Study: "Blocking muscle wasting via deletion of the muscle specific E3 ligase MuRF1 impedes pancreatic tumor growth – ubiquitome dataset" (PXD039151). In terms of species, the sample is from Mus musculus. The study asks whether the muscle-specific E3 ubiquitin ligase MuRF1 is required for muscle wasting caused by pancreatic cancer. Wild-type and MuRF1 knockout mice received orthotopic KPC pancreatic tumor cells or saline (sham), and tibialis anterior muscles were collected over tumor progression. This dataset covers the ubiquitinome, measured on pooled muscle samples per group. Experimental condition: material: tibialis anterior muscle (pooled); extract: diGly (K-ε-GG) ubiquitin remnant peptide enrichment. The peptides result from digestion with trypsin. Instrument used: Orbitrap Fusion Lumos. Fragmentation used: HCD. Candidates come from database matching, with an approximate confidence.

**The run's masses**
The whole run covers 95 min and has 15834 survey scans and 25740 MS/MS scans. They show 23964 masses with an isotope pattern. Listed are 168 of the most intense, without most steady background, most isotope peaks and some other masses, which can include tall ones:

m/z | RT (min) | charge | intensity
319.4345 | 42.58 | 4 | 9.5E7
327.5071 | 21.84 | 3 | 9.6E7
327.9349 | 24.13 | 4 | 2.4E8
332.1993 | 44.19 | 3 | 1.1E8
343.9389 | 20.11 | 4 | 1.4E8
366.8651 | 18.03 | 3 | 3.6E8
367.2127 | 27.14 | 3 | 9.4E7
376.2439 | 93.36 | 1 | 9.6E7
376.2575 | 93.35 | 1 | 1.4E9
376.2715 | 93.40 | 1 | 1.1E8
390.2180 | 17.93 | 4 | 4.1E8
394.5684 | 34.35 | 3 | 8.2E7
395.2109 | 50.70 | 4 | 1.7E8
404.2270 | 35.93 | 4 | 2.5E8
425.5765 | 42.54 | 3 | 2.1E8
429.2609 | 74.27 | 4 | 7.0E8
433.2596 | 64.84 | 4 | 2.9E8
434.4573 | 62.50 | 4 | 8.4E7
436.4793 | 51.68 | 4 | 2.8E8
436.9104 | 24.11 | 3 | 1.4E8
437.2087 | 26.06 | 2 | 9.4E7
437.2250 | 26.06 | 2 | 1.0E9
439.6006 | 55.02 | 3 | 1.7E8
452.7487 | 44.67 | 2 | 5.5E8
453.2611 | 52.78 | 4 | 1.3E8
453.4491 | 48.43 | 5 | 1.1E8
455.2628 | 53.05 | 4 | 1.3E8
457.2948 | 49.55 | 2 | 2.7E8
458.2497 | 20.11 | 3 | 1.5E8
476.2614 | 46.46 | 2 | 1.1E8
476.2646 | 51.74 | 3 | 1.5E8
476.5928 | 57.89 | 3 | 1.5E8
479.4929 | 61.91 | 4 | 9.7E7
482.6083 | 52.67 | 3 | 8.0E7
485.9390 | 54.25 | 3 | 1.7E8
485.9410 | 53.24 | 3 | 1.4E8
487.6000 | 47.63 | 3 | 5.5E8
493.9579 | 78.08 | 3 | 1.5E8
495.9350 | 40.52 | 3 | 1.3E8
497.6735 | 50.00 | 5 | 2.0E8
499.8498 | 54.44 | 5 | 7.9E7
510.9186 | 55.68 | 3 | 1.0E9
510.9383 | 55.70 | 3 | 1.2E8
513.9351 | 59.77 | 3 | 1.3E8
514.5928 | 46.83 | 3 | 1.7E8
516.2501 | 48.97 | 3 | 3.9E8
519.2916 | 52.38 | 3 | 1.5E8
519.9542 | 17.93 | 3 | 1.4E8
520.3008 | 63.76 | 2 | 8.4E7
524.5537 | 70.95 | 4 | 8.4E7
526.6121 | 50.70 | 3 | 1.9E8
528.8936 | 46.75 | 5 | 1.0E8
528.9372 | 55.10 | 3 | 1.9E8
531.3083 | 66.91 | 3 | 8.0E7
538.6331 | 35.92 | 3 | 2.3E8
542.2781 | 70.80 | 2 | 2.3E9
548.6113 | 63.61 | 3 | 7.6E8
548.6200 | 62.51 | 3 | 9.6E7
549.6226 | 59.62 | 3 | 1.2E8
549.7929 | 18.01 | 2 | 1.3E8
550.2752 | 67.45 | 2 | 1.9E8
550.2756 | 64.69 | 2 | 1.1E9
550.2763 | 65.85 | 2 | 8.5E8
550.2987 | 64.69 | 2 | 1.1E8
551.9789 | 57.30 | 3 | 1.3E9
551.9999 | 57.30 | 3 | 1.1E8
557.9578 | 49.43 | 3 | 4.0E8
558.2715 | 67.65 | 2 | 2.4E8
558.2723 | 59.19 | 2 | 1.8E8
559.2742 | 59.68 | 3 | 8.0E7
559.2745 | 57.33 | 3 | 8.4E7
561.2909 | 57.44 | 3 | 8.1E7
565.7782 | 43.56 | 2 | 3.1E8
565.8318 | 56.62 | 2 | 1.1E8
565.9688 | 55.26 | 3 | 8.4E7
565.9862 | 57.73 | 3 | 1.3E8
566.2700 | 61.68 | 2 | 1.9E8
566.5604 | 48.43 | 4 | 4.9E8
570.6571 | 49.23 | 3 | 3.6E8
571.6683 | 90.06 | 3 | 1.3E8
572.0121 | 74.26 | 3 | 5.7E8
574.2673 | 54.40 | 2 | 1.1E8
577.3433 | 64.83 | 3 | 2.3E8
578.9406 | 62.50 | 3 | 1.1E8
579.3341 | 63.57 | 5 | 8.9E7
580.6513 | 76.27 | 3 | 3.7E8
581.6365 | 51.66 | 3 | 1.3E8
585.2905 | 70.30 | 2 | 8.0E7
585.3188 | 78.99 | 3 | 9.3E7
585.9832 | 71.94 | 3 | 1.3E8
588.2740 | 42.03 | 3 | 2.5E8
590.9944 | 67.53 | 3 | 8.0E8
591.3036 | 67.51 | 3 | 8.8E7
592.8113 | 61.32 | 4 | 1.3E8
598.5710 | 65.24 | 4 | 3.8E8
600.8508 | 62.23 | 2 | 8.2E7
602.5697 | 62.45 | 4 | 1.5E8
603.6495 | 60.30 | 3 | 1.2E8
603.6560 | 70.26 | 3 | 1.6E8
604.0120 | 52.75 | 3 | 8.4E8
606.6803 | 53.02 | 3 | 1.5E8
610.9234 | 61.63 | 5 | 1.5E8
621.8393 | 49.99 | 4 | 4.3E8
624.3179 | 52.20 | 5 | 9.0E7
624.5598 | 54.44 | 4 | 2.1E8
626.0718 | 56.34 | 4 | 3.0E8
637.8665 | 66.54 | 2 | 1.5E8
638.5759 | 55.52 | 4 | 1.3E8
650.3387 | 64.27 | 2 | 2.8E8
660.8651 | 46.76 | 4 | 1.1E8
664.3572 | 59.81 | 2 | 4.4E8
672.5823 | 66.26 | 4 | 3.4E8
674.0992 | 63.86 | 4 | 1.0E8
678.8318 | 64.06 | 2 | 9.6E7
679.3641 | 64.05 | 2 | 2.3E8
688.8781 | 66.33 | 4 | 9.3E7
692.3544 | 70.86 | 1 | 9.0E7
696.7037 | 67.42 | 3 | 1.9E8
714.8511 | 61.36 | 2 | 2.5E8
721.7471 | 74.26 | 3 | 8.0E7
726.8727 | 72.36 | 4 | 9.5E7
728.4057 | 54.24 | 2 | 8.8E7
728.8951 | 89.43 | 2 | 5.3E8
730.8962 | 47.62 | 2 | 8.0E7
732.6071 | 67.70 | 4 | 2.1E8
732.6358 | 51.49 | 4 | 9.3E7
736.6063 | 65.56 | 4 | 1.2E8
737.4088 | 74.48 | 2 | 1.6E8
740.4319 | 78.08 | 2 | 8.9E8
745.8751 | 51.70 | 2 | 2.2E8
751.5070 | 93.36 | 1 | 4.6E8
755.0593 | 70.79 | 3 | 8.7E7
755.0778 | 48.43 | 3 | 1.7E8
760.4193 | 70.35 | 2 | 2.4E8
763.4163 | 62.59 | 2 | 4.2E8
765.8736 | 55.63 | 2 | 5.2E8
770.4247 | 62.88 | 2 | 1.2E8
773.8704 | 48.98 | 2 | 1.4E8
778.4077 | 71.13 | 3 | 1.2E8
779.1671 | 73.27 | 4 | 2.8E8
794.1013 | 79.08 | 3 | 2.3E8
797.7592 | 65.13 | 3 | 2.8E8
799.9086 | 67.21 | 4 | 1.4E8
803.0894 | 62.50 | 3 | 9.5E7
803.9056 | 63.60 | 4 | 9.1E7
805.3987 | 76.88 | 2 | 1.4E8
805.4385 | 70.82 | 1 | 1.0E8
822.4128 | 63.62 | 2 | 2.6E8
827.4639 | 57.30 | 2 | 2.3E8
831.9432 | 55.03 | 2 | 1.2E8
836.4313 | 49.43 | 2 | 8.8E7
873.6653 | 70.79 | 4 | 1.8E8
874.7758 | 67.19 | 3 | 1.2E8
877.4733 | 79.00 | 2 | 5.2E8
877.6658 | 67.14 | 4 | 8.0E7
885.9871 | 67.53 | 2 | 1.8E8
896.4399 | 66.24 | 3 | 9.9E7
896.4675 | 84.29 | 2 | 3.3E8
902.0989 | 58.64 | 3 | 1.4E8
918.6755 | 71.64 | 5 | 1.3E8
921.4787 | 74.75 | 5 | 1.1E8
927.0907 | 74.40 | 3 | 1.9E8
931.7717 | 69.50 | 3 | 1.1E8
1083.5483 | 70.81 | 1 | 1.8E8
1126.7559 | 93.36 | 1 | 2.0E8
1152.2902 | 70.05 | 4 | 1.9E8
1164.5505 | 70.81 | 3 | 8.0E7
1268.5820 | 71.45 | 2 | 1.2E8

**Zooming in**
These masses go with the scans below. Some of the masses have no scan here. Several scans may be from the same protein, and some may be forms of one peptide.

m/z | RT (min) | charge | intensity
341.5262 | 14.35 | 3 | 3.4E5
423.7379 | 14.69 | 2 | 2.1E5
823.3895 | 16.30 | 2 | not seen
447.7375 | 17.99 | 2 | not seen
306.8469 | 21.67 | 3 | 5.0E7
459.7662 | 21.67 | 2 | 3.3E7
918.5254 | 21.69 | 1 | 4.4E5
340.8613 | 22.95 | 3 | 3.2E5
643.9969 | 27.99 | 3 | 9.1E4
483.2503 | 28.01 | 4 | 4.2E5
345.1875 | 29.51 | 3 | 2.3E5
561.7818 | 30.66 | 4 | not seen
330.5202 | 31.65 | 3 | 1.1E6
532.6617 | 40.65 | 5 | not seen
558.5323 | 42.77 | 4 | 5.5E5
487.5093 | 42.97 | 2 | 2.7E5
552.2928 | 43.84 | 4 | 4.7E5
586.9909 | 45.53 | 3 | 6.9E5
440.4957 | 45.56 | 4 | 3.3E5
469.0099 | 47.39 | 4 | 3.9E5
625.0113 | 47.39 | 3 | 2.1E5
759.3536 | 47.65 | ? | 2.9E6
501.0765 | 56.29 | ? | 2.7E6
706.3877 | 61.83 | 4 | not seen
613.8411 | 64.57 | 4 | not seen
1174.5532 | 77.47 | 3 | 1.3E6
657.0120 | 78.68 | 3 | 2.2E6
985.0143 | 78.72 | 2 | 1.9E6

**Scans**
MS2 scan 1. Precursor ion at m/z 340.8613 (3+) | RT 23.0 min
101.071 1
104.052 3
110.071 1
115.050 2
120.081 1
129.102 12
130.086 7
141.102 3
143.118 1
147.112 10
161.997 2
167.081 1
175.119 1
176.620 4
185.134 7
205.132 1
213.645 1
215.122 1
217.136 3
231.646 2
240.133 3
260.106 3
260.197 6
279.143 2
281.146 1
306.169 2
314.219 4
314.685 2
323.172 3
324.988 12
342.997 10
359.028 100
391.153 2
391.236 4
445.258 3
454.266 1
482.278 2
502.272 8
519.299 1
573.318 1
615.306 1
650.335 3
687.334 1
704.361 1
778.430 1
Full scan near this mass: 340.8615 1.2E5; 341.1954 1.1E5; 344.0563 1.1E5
What it could be:
1. K[+114.0429]KMQMLK | 95%
From: Tropomyosin alpha-1 chain (Tpm1, P58771) (or a close relative)
Explained peaks:
y1	147.112
y2	260.197
y3	391.236
y4	519.299
y5	650.335
y6	778.430
y1-H2O	129.102
y1-NH3	130.086
imm(Q)	101.071
imm(M)	104.052

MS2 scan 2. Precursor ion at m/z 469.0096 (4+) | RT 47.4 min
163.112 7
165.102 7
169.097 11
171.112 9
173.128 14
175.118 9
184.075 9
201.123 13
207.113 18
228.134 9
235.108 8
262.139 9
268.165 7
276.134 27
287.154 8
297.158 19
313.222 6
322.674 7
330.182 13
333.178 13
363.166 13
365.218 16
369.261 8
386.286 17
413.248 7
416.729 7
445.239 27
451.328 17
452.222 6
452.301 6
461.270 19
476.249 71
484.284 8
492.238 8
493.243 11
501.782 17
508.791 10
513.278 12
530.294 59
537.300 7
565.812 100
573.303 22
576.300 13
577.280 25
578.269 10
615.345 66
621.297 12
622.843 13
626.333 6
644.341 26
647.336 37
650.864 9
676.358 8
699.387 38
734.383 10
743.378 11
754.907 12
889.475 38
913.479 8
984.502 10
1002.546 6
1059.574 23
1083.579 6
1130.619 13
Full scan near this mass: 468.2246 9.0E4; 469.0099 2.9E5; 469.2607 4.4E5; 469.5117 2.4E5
What it could be:
1. ISFQPAVAGIK[+114.0429]ADKADK | 99%
From: Integral membrane protein 2C (Itm2c, Q91VK4)
Explained peaks:
y2	262.139
y3	333.178
y4	461.270
y5	576.300
y6	647.336
y7	889.475
y7^2	445.239
y7^3	297.158
y8	1002.546
y8^2	501.782
y9	1059.574
y9^2	530.294
y10	1130.619
y10^2	565.812
y11^2	615.345
y12^2	650.864
y13^2	699.387
b2	201.123
b4	476.249
b5	573.303
b6	644.341
y14-NH3^2	754.907
b3-H2O	330.182
b6-H2O	626.333
a2	173.128
int PA	169.097
int AV	171.112
int SF-CO	207.113
int VAG	228.134
int SF	235.108
int PAV	268.165
int FQ	276.134
int SFQ	363.166
int GIK[+114.0429]	413.248
int AGIK[+114.0429]	484.284

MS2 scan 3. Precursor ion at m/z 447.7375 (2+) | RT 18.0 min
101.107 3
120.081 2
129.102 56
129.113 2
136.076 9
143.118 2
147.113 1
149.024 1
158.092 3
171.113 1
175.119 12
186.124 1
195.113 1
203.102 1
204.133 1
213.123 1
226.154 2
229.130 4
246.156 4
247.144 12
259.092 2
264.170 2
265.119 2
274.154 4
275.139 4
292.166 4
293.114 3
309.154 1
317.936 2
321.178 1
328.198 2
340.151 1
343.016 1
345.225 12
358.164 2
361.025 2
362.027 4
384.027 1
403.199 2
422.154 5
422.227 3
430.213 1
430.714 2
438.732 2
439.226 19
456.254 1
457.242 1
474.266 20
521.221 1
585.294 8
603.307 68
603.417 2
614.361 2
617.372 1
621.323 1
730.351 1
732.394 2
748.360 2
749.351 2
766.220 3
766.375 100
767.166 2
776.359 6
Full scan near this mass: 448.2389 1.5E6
What it could be:
1. KYEEVAR | 99%
From: Tropomyosin alpha-1 chain (Tpm1, P58771) (or a close relative)
Explained peaks:
y1	175.119
y2	246.156
y3	345.225
y4	474.266
y5	603.307
y6	766.375
b2	292.166
y1-NH3	158.092
y2-NH3	229.130
y3-NH3	328.198
y4-H2O	456.254
y4-NH3	457.242
y5-H2O	585.294
y6-H2O	748.360
y6-NH3	749.351
b2-H2O	274.154
b2-NH3	275.139
b3-H2O	403.199
a1	101.107
a2	264.170
parent-H2O^2	438.732
parent-NH3^2	439.226
int VA-CO	143.118
int VA	171.113
int EE	259.092
int YE-CO	265.119
int YE	293.114
int EEV-H2O	340.151
int EEV	358.164
int YEE	422.154
int YEEV	521.221
imm(R)	129.113
imm(Y)	136.076

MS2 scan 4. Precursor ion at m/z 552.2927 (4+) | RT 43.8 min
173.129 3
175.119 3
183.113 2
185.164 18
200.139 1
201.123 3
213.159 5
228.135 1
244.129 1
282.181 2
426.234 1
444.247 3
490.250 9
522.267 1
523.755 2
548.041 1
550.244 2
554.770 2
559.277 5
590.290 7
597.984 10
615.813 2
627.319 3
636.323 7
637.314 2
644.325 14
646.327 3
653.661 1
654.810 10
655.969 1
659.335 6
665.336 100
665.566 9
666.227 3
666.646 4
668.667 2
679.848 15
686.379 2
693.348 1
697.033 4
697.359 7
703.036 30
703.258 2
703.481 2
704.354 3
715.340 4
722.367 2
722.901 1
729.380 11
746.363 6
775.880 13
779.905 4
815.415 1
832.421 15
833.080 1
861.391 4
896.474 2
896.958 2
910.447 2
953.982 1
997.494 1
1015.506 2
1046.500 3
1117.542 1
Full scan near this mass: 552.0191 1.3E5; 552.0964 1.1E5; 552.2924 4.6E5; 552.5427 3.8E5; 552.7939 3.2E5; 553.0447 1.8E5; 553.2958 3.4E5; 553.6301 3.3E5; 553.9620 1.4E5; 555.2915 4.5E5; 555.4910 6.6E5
What it could be:
1. VLSDKLK[+114.0429]EAETRAEFAER | 99%
From: Tropomyosin alpha-1 chain (Tpm1, P58771)
Explained peaks:
y1	175.119
y4	522.267
y8^2	490.250
y9^2	554.770
y10^2	590.290
y11^2	654.810
y12^2	775.880
y13^2	832.421
y14^2	896.474
y14^3	597.984
y15^2	953.982
y15^3	636.323
y16^2	997.494
y16^3	665.336
b2	213.159
b3-H2O	282.181
a2	185.164
int LS-CO	173.129
int LS-H2O	183.113
int LS	201.123
int DK	244.129
int LSDK	444.247

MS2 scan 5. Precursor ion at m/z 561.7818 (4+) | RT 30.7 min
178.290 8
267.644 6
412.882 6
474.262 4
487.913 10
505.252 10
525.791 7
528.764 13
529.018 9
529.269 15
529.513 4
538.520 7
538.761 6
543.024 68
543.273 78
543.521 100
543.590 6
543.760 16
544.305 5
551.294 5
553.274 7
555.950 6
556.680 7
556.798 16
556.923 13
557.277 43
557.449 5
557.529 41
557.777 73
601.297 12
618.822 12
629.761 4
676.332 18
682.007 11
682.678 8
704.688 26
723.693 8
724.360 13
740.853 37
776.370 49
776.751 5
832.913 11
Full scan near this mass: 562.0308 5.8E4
What it could be:
1. EAK[+114.0429]HIAEDADRKYEEVAR | 99%
From: Tropomyosin alpha-1 chain (Tpm1, P58771)
Explained peaks:
y4	474.262
y8^2	525.791
y10^2	618.822
y10^3	412.882
y11^2	676.332
y12^2	740.853
y13^2	776.370
y14^2	832.913
y15^3	601.297
y16^3	682.007
parent-H2O^4	557.277
parent-H2O^4 13C	557.529
parent-H2O^4 13C2	557.777

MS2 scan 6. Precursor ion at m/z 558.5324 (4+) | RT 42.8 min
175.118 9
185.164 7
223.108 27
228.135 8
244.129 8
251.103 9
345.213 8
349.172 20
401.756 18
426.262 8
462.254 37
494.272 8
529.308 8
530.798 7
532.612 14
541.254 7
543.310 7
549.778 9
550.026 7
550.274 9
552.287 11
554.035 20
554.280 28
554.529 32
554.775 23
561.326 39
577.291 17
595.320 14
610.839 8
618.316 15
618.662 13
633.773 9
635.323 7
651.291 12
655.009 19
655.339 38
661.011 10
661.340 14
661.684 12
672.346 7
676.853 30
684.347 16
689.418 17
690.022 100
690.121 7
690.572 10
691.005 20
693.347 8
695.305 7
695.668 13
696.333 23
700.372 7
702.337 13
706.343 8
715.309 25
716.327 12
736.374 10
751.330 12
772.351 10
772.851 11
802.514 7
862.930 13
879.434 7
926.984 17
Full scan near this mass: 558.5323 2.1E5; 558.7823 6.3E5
What it could be:
1. YSQKEDKYEEEIKVLSDK | 99%
From: Tropomyosin alpha-1 chain (Tpm1, P58771)
Explained peaks:
y3	349.172
y4	462.254
y5	561.326
y6	689.418
y6^2	345.213
y7	802.514
y7^2	401.756
y9^2	530.798
y10^2	595.320
y11^2	676.853
y12^3	494.272
y13^3	532.612
y14^2	862.930
y15^2	926.984
y15^3	618.316
y16^3	661.011
y17^3	690.022
b2	251.103
b6	751.330
b7	879.434
b11^2	715.309
b17^3	695.668
y2-H2O	244.129
y5-H2O	543.310
a2	223.108
parent-H2O^4	554.035
parent-NH3^4	554.280
parent-NH3^4 13C	554.529
parent-NH3^4 13C2	554.775
y16^3 13C	661.340

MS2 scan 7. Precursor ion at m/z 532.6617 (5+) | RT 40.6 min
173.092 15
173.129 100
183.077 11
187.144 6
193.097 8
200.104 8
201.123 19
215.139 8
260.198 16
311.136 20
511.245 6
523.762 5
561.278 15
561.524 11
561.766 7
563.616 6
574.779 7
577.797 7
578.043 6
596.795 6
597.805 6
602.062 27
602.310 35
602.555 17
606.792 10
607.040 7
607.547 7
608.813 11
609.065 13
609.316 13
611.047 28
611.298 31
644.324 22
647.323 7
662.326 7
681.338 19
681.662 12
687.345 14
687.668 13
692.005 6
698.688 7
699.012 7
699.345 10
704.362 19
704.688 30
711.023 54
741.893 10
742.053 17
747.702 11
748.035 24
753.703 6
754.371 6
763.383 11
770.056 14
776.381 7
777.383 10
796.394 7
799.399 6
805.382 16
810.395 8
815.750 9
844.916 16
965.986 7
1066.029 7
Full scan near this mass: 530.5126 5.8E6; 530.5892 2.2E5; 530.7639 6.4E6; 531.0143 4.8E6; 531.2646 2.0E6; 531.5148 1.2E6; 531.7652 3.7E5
What it could be:
1. SLEAQAEK[+114.0429]YSQKEDKYEEEIK | 98%
From: Tropomyosin alpha-1 chain (Tpm1, P58771) (or a close relative)
Explained peaks:
y2	260.198
y5	647.323
y6	810.395
y12^2	763.383
y13^2	844.916
y13^3	563.616
y14^2	965.986
y14^3	644.324
y15^3	687.345
y16^2	1066.029
y16^3	711.023
y17^3	753.703
y18^3	777.383
b2	201.123
b10^2	611.298
y12-H2O^2	754.371
b5-H2O	511.245
a2	173.129

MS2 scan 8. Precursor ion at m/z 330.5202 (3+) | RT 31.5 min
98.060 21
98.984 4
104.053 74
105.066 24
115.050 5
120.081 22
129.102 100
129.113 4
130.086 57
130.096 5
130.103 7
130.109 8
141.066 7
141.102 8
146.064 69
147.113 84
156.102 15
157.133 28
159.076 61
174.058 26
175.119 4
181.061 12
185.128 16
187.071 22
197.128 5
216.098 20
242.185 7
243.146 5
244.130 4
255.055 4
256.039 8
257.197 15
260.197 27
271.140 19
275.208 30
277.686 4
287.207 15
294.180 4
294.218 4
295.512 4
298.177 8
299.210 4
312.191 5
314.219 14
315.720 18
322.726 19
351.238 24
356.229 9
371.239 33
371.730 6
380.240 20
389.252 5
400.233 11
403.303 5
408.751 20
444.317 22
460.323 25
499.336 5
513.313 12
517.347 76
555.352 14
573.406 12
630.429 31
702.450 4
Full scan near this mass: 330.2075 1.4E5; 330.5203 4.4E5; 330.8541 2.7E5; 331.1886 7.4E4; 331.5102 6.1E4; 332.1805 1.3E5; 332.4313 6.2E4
What it could be:
1. [+42.0106]-MDAIK[+114.0429]KK | 80%
2. [+42.0106]-MDAIKK[+114.0429]K | 20%
From: Tropomyosin alpha-1 chain (Tpm1, P58771) (or a close relative)
Explained peaks (top candidate):
y1	147.113
y2	275.208
y3	517.347
y4	630.429
y4^2	315.720
y5^2	351.238
y6^2	408.751
b1	174.058
y1-H2O	129.102
y1-NH3	130.086
y2-H2O	257.197
y3-H2O	499.336
y6-NH3^2	400.233
a1	146.064
int AI-CO	157.133
int DA-CO	159.076
int AI	185.128
int DA	187.071
int IK[+114.0429]	356.229
int K[+114.0429]K	371.239
imm(M)	104.053

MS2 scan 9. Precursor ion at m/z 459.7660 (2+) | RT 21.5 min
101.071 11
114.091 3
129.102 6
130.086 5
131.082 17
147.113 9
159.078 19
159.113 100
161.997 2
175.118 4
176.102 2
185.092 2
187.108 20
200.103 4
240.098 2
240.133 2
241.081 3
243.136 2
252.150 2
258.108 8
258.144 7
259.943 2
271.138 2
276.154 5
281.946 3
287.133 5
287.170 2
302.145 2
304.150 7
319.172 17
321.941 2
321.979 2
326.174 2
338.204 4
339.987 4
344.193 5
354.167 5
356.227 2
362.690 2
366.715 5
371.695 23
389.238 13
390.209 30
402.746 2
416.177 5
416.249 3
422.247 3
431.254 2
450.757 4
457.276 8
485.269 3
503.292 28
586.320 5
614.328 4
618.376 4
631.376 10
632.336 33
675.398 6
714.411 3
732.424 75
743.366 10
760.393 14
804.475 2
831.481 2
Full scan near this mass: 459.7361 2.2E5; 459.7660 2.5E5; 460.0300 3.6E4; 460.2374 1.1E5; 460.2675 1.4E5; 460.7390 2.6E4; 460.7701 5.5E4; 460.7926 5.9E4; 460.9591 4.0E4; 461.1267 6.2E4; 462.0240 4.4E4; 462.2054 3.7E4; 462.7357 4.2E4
What it could be:
1. SVTK[+114.0429]LEK | 99%
From: Tropomyosin alpha-1 chain (Tpm1, P58771)
Explained peaks:
y1	147.113
y2	276.154
y3	389.238
y4	631.376
y5	732.424
y5^2	366.715
y6^2	416.249
b2	187.108
y1-H2O	129.102
y1-NH3	130.086
y2-H2O	258.144
y5-H2O	714.411
a2	159.113
parent-H2O^2	450.757
int TK[+114.0429]	344.193
int K[+114.0429]L	356.227
int TK[+114.0429]L	457.276
int K[+114.0429]LE	485.269
int TK[+114.0429]LE	586.320

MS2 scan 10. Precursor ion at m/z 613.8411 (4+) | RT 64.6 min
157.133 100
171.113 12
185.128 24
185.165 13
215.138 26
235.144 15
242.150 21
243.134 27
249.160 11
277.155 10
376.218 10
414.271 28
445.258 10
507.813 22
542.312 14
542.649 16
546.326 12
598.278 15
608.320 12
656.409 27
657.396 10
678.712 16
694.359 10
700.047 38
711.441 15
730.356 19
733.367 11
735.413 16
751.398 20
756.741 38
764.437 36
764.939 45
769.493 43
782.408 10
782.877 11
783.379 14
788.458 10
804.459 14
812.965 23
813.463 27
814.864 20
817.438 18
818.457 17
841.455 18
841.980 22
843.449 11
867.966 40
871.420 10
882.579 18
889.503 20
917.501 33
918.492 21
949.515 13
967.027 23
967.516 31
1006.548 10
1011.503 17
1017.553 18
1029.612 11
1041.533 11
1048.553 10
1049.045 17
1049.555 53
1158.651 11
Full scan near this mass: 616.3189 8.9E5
What it could be:
1. LEIYVVTAEGLRPVKEVGMYGK at M+1 | 75%
From: DNA damage-binding protein 1 (Ddb1, Q3U1J4), if the peptide is right
Explained peaks:
y7	783.379
y15^2	817.438
y16^2	867.966
y17^2	917.501
y18^2	967.027
y19^2	1048.553
b2	243.134
b7	818.457
b8	889.503
a2	215.138

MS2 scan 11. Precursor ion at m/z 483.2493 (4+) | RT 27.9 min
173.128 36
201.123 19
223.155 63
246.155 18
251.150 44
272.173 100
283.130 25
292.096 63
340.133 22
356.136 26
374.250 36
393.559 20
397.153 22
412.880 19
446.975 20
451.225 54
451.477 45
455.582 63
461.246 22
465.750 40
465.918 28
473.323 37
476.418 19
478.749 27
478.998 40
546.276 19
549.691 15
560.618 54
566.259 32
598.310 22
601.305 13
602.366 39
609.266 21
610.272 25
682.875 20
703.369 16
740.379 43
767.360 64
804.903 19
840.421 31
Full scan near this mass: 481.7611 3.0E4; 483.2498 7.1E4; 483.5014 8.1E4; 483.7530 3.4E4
What it could be:
1. HIAEDADRKYEEVARK | 99%
From: Tropomyosin alpha-1 chain (Tpm1, P58771)
Explained peaks:
y3	374.250
y4	473.323
y5	602.366
y9^3	393.559
y11^2	682.875
y11^3	455.582
y12^2	740.379
y13^2	804.903
y14^2	840.421
y14^3	560.618
y15^3	598.310
b2	251.150
b4	451.225
b5	566.259
a2	223.155
parent-H2O^4	478.749
parent-NH3^4	478.998

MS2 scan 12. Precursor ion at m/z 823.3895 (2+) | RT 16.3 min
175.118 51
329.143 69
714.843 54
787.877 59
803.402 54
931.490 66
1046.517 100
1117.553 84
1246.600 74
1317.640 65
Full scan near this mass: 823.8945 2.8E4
What it could be:
1. AEQAEADKK[+114.0429]AAEDR | 85%
2. AEQAEADK[+114.0429]KAAEDR | 10%
From: Tropomyosin alpha-1 chain (Tpm1, P58771)
Explained peaks (top candidate):
y1	175.118
y6	803.402
y7	931.490
y8	1046.517
y9	1117.553
y10	1246.600
y11	1317.640
y13^2	787.877
b3	329.143
y12-NH3^2	714.843

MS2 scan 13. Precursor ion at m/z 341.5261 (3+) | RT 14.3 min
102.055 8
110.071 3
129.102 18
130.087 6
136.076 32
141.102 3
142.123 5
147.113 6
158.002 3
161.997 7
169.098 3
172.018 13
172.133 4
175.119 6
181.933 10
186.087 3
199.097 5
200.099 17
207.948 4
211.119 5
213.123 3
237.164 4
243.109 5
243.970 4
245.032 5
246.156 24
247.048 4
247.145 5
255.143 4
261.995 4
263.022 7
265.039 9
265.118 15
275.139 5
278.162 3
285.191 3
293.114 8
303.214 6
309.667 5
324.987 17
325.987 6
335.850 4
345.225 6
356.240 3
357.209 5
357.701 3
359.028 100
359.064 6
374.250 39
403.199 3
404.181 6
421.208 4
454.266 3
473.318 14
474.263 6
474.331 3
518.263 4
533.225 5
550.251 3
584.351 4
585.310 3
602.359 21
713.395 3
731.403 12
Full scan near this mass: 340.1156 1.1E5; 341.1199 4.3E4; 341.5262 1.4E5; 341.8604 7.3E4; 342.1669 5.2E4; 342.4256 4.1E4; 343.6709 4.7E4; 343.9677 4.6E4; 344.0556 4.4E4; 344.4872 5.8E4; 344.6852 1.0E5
Relative to scan 3, the neutral mass is about 128.10 Da heavier. Moved by the same mass: scan 3's y1 to 303.214 (y2 here), y2 to 374.250 (y3 here), y3 to 473.318 (y4 here), y4 to 602.359 (y5 here), y5 to 731.403 (y6 here).
What it could be:
1. KYEEVARK | 99%
From: Tropomyosin alpha-1 chain (Tpm1, P58771) (or a close relative)
Explained peaks:
y1	147.113
y2	303.214
y3	374.250
y4	473.318
y4^2	237.164
y5	602.359
y6	731.403
b3	421.208
b4	550.251
y1-H2O	129.102
y1-NH3	130.087
y3-H2O	356.240
y5-H2O	584.351
y6-H2O	713.395
b2-NH3	275.139
b3-H2O	403.199
b3-NH3	404.181
b4-NH3	533.225
parent-NH3^3	335.850
imm(E)	102.055
imm(Y)	136.076

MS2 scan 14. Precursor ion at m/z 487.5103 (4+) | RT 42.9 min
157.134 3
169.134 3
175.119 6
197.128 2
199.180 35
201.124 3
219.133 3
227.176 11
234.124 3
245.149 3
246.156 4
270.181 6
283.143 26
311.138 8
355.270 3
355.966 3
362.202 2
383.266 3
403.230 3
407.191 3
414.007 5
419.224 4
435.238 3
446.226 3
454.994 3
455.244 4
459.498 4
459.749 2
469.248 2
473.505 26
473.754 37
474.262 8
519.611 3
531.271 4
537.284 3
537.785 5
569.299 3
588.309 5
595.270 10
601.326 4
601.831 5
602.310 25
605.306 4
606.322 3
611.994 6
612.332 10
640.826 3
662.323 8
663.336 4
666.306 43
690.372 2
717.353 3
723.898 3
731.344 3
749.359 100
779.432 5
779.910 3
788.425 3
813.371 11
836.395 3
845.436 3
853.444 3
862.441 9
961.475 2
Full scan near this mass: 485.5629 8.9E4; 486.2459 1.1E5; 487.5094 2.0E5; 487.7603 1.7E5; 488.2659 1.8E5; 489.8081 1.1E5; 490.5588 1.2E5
What it could be:
1. K[+114.0429]MQMLKLDKENAIDR | 45%
2. K[+114.0429]MQMLKLDKENALDR | 45%
From: Tropomyosin alpha-1 chain (Tpm1, P58771) (or a close relative)
Explained peaks (top candidate):
y1	175.119
y3	403.230
y4	474.262
y5	588.309
y6	717.353
y7	845.436
y9^2	537.284
y10^2	601.326
y12^4	362.202
y10^2 13C	601.831

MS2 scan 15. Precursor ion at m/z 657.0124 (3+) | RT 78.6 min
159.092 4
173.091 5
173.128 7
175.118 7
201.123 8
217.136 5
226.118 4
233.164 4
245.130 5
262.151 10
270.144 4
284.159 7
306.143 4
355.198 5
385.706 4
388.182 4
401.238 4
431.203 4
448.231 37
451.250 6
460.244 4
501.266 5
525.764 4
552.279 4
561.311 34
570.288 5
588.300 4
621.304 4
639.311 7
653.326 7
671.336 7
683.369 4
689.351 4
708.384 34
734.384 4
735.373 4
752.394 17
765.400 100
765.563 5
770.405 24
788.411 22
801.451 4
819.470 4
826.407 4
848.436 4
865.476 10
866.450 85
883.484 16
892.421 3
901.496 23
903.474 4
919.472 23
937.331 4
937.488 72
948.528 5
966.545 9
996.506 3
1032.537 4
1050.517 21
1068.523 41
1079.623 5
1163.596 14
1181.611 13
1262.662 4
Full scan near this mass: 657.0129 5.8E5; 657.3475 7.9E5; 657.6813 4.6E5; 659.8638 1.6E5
What it could be:
1. LSTAQSTVLMATGFIWSR | 99%
From: Mitochondrial pyruvate carrier 2 (Mpc2, Q9D023)
Explained peaks:
y1	175.118
y2	262.151
y3	448.231
y4	561.311
y5	708.384
y6	765.400
y7	866.450
y8	937.488
y9	1068.523
y10	1181.611
b2	201.123
b5	501.266
b6	588.300
b7	689.351
b8	788.411
b9	901.496
b10	1032.537
y3-NH3	431.203
y7-H2O	848.436
y8-H2O	919.472
y8-H2O^2	460.244
y9-H2O	1050.517
y9-H2O^2	525.764
y10-H2O	1163.596
y11-H2O	1262.662
b3-H2O	284.159
b4-H2O	355.198
b6-H2O	570.288
b7-H2O	671.336
b8-H2O	770.405
b9-H2O	883.484
a2	173.128
int TA	173.091
int LM-CO	217.136
int LM	245.130
int TGF	306.143
int STAQ	388.182
int STVL	401.238
imm(W)	159.092

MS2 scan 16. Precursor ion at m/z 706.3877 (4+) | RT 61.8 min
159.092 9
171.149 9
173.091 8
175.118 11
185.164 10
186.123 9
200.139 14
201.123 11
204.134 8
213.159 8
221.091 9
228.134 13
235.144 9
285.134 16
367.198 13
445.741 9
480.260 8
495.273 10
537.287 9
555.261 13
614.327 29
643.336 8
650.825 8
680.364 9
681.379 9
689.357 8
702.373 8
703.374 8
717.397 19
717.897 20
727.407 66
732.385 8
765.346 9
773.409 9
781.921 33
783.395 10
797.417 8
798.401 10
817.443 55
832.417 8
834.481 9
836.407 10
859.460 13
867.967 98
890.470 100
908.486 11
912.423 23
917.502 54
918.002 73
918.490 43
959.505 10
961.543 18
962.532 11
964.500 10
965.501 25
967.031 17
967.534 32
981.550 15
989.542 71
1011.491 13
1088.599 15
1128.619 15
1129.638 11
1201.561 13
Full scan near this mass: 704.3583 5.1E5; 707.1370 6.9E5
What it could be:
1. NTRLEIYVVTAEGLRPVKEVGMYGK | 90%
From: DNA damage-binding protein 1 (Ddb1, Q3U1J4)
Explained peaks:
y2	204.134
y3	367.198
y5	555.261
y13^2	717.397
y14^2	781.921
y15^2	817.443
y16^2	867.967
y17^2	917.502
y18^2	967.031
b5	614.327
b6	727.407
b7	890.470
b7^2	445.741
b8	989.542
b8^2	495.273
b9	1088.599
y2-H2O	186.123
y7-H2O	765.346
y14-NH3^2	773.409
y16-NH3^2	859.460
y17-H2O^2	908.486
a8	961.543
int TA	173.091
int VT	201.123
int YG	221.091
y13^2 13C	717.897
y17^2 13C	918.002
y18^2 13C	967.534

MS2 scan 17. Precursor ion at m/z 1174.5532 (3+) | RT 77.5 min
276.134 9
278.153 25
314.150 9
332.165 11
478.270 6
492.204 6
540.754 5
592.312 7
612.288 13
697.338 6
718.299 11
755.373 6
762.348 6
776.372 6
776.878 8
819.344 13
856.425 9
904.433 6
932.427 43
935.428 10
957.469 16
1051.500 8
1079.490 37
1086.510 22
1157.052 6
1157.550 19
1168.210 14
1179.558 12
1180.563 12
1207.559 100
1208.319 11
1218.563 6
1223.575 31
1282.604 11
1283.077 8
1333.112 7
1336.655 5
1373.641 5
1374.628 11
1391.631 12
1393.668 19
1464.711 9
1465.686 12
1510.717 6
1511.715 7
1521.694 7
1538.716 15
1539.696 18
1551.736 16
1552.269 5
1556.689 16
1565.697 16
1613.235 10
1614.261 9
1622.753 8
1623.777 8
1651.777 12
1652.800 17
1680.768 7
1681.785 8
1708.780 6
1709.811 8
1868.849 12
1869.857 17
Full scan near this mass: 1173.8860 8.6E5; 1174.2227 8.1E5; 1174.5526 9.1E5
What it could be:
1. FRC[+57.0215]PETLFQPSFISMESAGIHETTYNSIMK | 75%
Explained peaks:
y2	278.153
y4	478.270
y5	592.312
y6	755.373
y7	856.425
y8	957.469
y9	1086.510
y10	1223.575
y10^2	612.288
y11	1336.655
y12	1393.668
y12^2	697.338
y13	1464.711
y14	1551.736
y14^2	776.372
y15	1680.768
b7	904.433
b8	1051.500
b9	1179.558
b12	1510.717
b13	1623.777
b21^2	1218.563
b22^2	1283.077
b25^2	1465.686
b28^2	1622.753
b28-NH3^2	1614.261
int ISM-H2O	314.150
int ISM	332.165
y14^2 13C	776.878
b9 13C	1180.563
b12 13C	1511.715
y15 13C	1681.785

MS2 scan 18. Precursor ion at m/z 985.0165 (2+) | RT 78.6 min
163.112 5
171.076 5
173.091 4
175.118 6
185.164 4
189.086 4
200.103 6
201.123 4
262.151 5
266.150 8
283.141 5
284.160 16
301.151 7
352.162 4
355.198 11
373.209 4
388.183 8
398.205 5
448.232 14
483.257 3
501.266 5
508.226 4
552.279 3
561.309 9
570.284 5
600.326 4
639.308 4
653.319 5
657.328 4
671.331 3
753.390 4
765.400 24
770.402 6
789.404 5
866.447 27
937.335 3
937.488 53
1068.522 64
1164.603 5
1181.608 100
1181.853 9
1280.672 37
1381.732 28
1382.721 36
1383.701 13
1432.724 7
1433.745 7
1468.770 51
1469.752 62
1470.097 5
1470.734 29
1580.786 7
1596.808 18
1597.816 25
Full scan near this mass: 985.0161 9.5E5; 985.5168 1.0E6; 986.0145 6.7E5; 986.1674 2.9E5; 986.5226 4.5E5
Same neutral mass as scan 15, at another charge and at about the same time. Shared peaks include that scan's y2, y3, y4, y6, y7, y8, y9 and y10.
What it could be:
1. LSTAQSTVLMATGFIWSR | 99%
From: Mitochondrial pyruvate carrier 2 (Mpc2, Q9D023)
Explained peaks:
y1	175.118
y2	262.151
y3	448.232
y4	561.309
y6	765.400
y7	866.447
y8	937.488
y9	1068.522
y10	1181.608
y11	1280.672
y12	1381.732
y13	1468.770
y14	1596.808
b2	201.123
b4	373.209
b5	501.266
y10-NH3	1164.603
b3-H2O	284.160
b4-H2O	355.198
b5-H2O	483.257
b6-H2O	570.284
b7-H2O	671.331
b8-H2O	770.402
int ST-H2O	171.076
int TA	173.091
int ST	189.086
int AQ	200.103
int TAQ-H2O	283.141
int TAQ	301.151
int STAQ	388.183
y14 13C	1597.816

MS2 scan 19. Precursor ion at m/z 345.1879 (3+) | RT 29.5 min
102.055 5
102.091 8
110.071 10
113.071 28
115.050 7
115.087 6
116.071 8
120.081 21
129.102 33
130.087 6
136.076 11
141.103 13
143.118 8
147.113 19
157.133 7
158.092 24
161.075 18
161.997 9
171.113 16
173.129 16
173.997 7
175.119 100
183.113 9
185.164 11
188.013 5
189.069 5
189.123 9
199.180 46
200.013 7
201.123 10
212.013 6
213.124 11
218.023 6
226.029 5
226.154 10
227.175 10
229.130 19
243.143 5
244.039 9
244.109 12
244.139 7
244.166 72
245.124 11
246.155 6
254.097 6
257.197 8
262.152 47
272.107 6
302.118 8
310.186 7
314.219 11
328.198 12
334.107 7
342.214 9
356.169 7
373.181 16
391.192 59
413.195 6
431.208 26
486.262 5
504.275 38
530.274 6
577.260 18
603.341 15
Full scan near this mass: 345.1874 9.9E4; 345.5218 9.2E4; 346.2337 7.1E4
What it could be:
1. GMK[+114.0429]VIESR | 99%
From: Tropomyosin alpha-1 chain (Tpm1, P58771)
Explained peaks:
y1	175.119
y2	262.152
y3	391.192
y4	504.275
y5	603.341
b2	189.069
b3	431.208
b4	530.274
y1-NH3	158.092
y2-H2O	244.139
y2-NH3	245.124
y3-H2O	373.181
y4-H2O	486.262
b3-H2O	413.195
a2	161.075
imm(E)	102.055

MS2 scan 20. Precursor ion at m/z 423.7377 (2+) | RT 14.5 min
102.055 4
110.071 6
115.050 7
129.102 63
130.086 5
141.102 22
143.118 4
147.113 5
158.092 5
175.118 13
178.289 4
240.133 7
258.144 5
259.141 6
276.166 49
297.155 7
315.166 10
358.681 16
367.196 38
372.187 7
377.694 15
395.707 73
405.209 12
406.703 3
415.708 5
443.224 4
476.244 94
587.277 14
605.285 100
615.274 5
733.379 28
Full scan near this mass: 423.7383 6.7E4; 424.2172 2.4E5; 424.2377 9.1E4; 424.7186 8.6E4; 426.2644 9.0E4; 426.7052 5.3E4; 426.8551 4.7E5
What it could be:
1. LKEAETR | 99%
From: Tropomyosin alpha-1 chain (Tpm1, P58771) (or a close relative)
Explained peaks:
y1	175.118
y2	276.166
y3	405.209
y4	476.244
y5	605.285
y6	733.379
y6^2	367.196
y1-NH3	158.092
y2-NH3	259.141
y5-H2O	587.277
y6-NH3^2	358.681
int KE-H2O	240.133
int KE	258.144
imm(E)	102.055

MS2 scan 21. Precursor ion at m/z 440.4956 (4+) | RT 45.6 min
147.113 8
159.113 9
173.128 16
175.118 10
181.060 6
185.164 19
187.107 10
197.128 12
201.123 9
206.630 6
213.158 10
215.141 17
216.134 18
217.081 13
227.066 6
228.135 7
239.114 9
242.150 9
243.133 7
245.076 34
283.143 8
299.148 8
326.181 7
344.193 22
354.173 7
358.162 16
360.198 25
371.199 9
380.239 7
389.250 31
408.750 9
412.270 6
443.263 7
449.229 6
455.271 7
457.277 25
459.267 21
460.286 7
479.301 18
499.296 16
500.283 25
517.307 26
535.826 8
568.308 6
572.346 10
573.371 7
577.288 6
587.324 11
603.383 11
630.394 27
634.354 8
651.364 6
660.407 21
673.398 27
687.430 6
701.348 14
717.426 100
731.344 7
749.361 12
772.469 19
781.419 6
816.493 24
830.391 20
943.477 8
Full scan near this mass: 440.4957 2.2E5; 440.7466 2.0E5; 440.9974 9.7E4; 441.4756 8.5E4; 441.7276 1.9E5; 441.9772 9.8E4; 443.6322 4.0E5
What it could be:
1. SKQLEDELVSLQK[+114.0429]K | 99%
From: Tropomyosin alpha-1 chain (Tpm1, P58771)
Explained peaks:
y1	147.113
y2	389.250
y3	517.307
y4	630.394
y5	717.426
y6	816.493
y6^2	408.750
y9^2	587.324
b2	216.134
b3	344.193
b4	457.277
b6	701.348
b7	830.391
b8	943.477
y3-H2O	499.296
y3-NH3	500.283
b3-H2O	326.181
b5-H2O	568.308
int VS-CO	159.113
int SL-CO	173.128
int LV-CO	185.164
int VS	187.107
int SL	201.123
int LV	213.158
int LE-CO	215.141
int ED-CO	217.081
int ED-H2O	227.066
int QL	242.150
int LE	243.133
int ED	245.076
int LED	358.162

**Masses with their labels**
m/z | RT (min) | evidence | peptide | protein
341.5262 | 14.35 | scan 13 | KYEEVARK | Tpm1 (or a close relative)
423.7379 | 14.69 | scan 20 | LKEAETR | Tpm1 (or a close relative)
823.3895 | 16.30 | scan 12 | AEQAEADKK[+114.0429]AAEDR (site uncertain) | Tpm1
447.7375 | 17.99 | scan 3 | KYEEVAR | Tpm1 (or a close relative)
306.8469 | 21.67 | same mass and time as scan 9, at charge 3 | SVTK[+114.0429]LEK | Tpm1
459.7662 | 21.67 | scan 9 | SVTK[+114.0429]LEK | Tpm1
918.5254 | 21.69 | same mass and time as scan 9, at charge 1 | SVTK[+114.0429]LEK | Tpm1
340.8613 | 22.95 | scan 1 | K[+114.0429]KMQMLK | Tpm1 (or a close relative)
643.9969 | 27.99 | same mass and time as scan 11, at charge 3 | HIAEDADRKYEEVARK | Tpm1
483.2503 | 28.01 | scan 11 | HIAEDADRKYEEVARK | Tpm1
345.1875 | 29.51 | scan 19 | GMK[+114.0429]VIESR | Tpm1
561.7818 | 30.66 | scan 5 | EAK[+114.0429]HIAEDADRKYEEVAR | Tpm1
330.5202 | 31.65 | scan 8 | [+42.0106]-MDAIK[+114.0429]KK (site uncertain) | Tpm1 (or a close relative)
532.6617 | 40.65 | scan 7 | SLEAQAEK[+114.0429]YSQKEDKYEEEIK | Tpm1 (or a close relative)
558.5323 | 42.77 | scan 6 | YSQKEDKYEEEIKVLSDK | Tpm1
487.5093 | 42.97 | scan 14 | K[+114.0429]MQMLKLDKENAIDR (I or L uncertain) | Tpm1 (or a close relative)
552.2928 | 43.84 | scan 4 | VLSDKLK[+114.0429]EAETRAEFAER | Tpm1
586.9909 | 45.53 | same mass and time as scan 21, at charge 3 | SKQLEDELVSLQK[+114.0429]K | Tpm1
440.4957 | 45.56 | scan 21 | SKQLEDELVSLQK[+114.0429]K | Tpm1
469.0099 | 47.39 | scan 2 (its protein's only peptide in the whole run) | ISFQPAVAGIK[+114.0429]ADKADK | Itm2c (rests on one peptide)
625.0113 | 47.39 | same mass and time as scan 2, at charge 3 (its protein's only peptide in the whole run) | ISFQPAVAGIK[+114.0429]ADKADK | Itm2c (rests on one peptide)
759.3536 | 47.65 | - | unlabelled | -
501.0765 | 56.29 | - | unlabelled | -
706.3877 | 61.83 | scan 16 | NTRLEIYVVTAEGLRPVKEVGMYGK | Ddb1
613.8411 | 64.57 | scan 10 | LEIYVVTAEGLRPVKEVGMYGK at M+1 (uncertain) | Ddb1, if the peptide is right
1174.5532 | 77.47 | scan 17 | FRC[+57.0215]PETLFQPSFISMESAGIHETTYNSIMK (uncertain) | -
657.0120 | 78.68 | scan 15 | LSTAQSTVLMATGFIWSR | Mpc2
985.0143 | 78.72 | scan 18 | LSTAQSTVLMATGFIWSR | Mpc2

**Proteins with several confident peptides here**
- Scans 1, 3, 4, 5, 6, 7, 8, 9, 11, 12, 13, 14, 19, 20 and 21: 15 peptides of Tropomyosin alpha-1 chain (Tpm1, P58771). These scans cover residues 1-49, 126-133, 150-168 and 206-251 of its 284 residues. 7 of the peptides could also come from a close relative.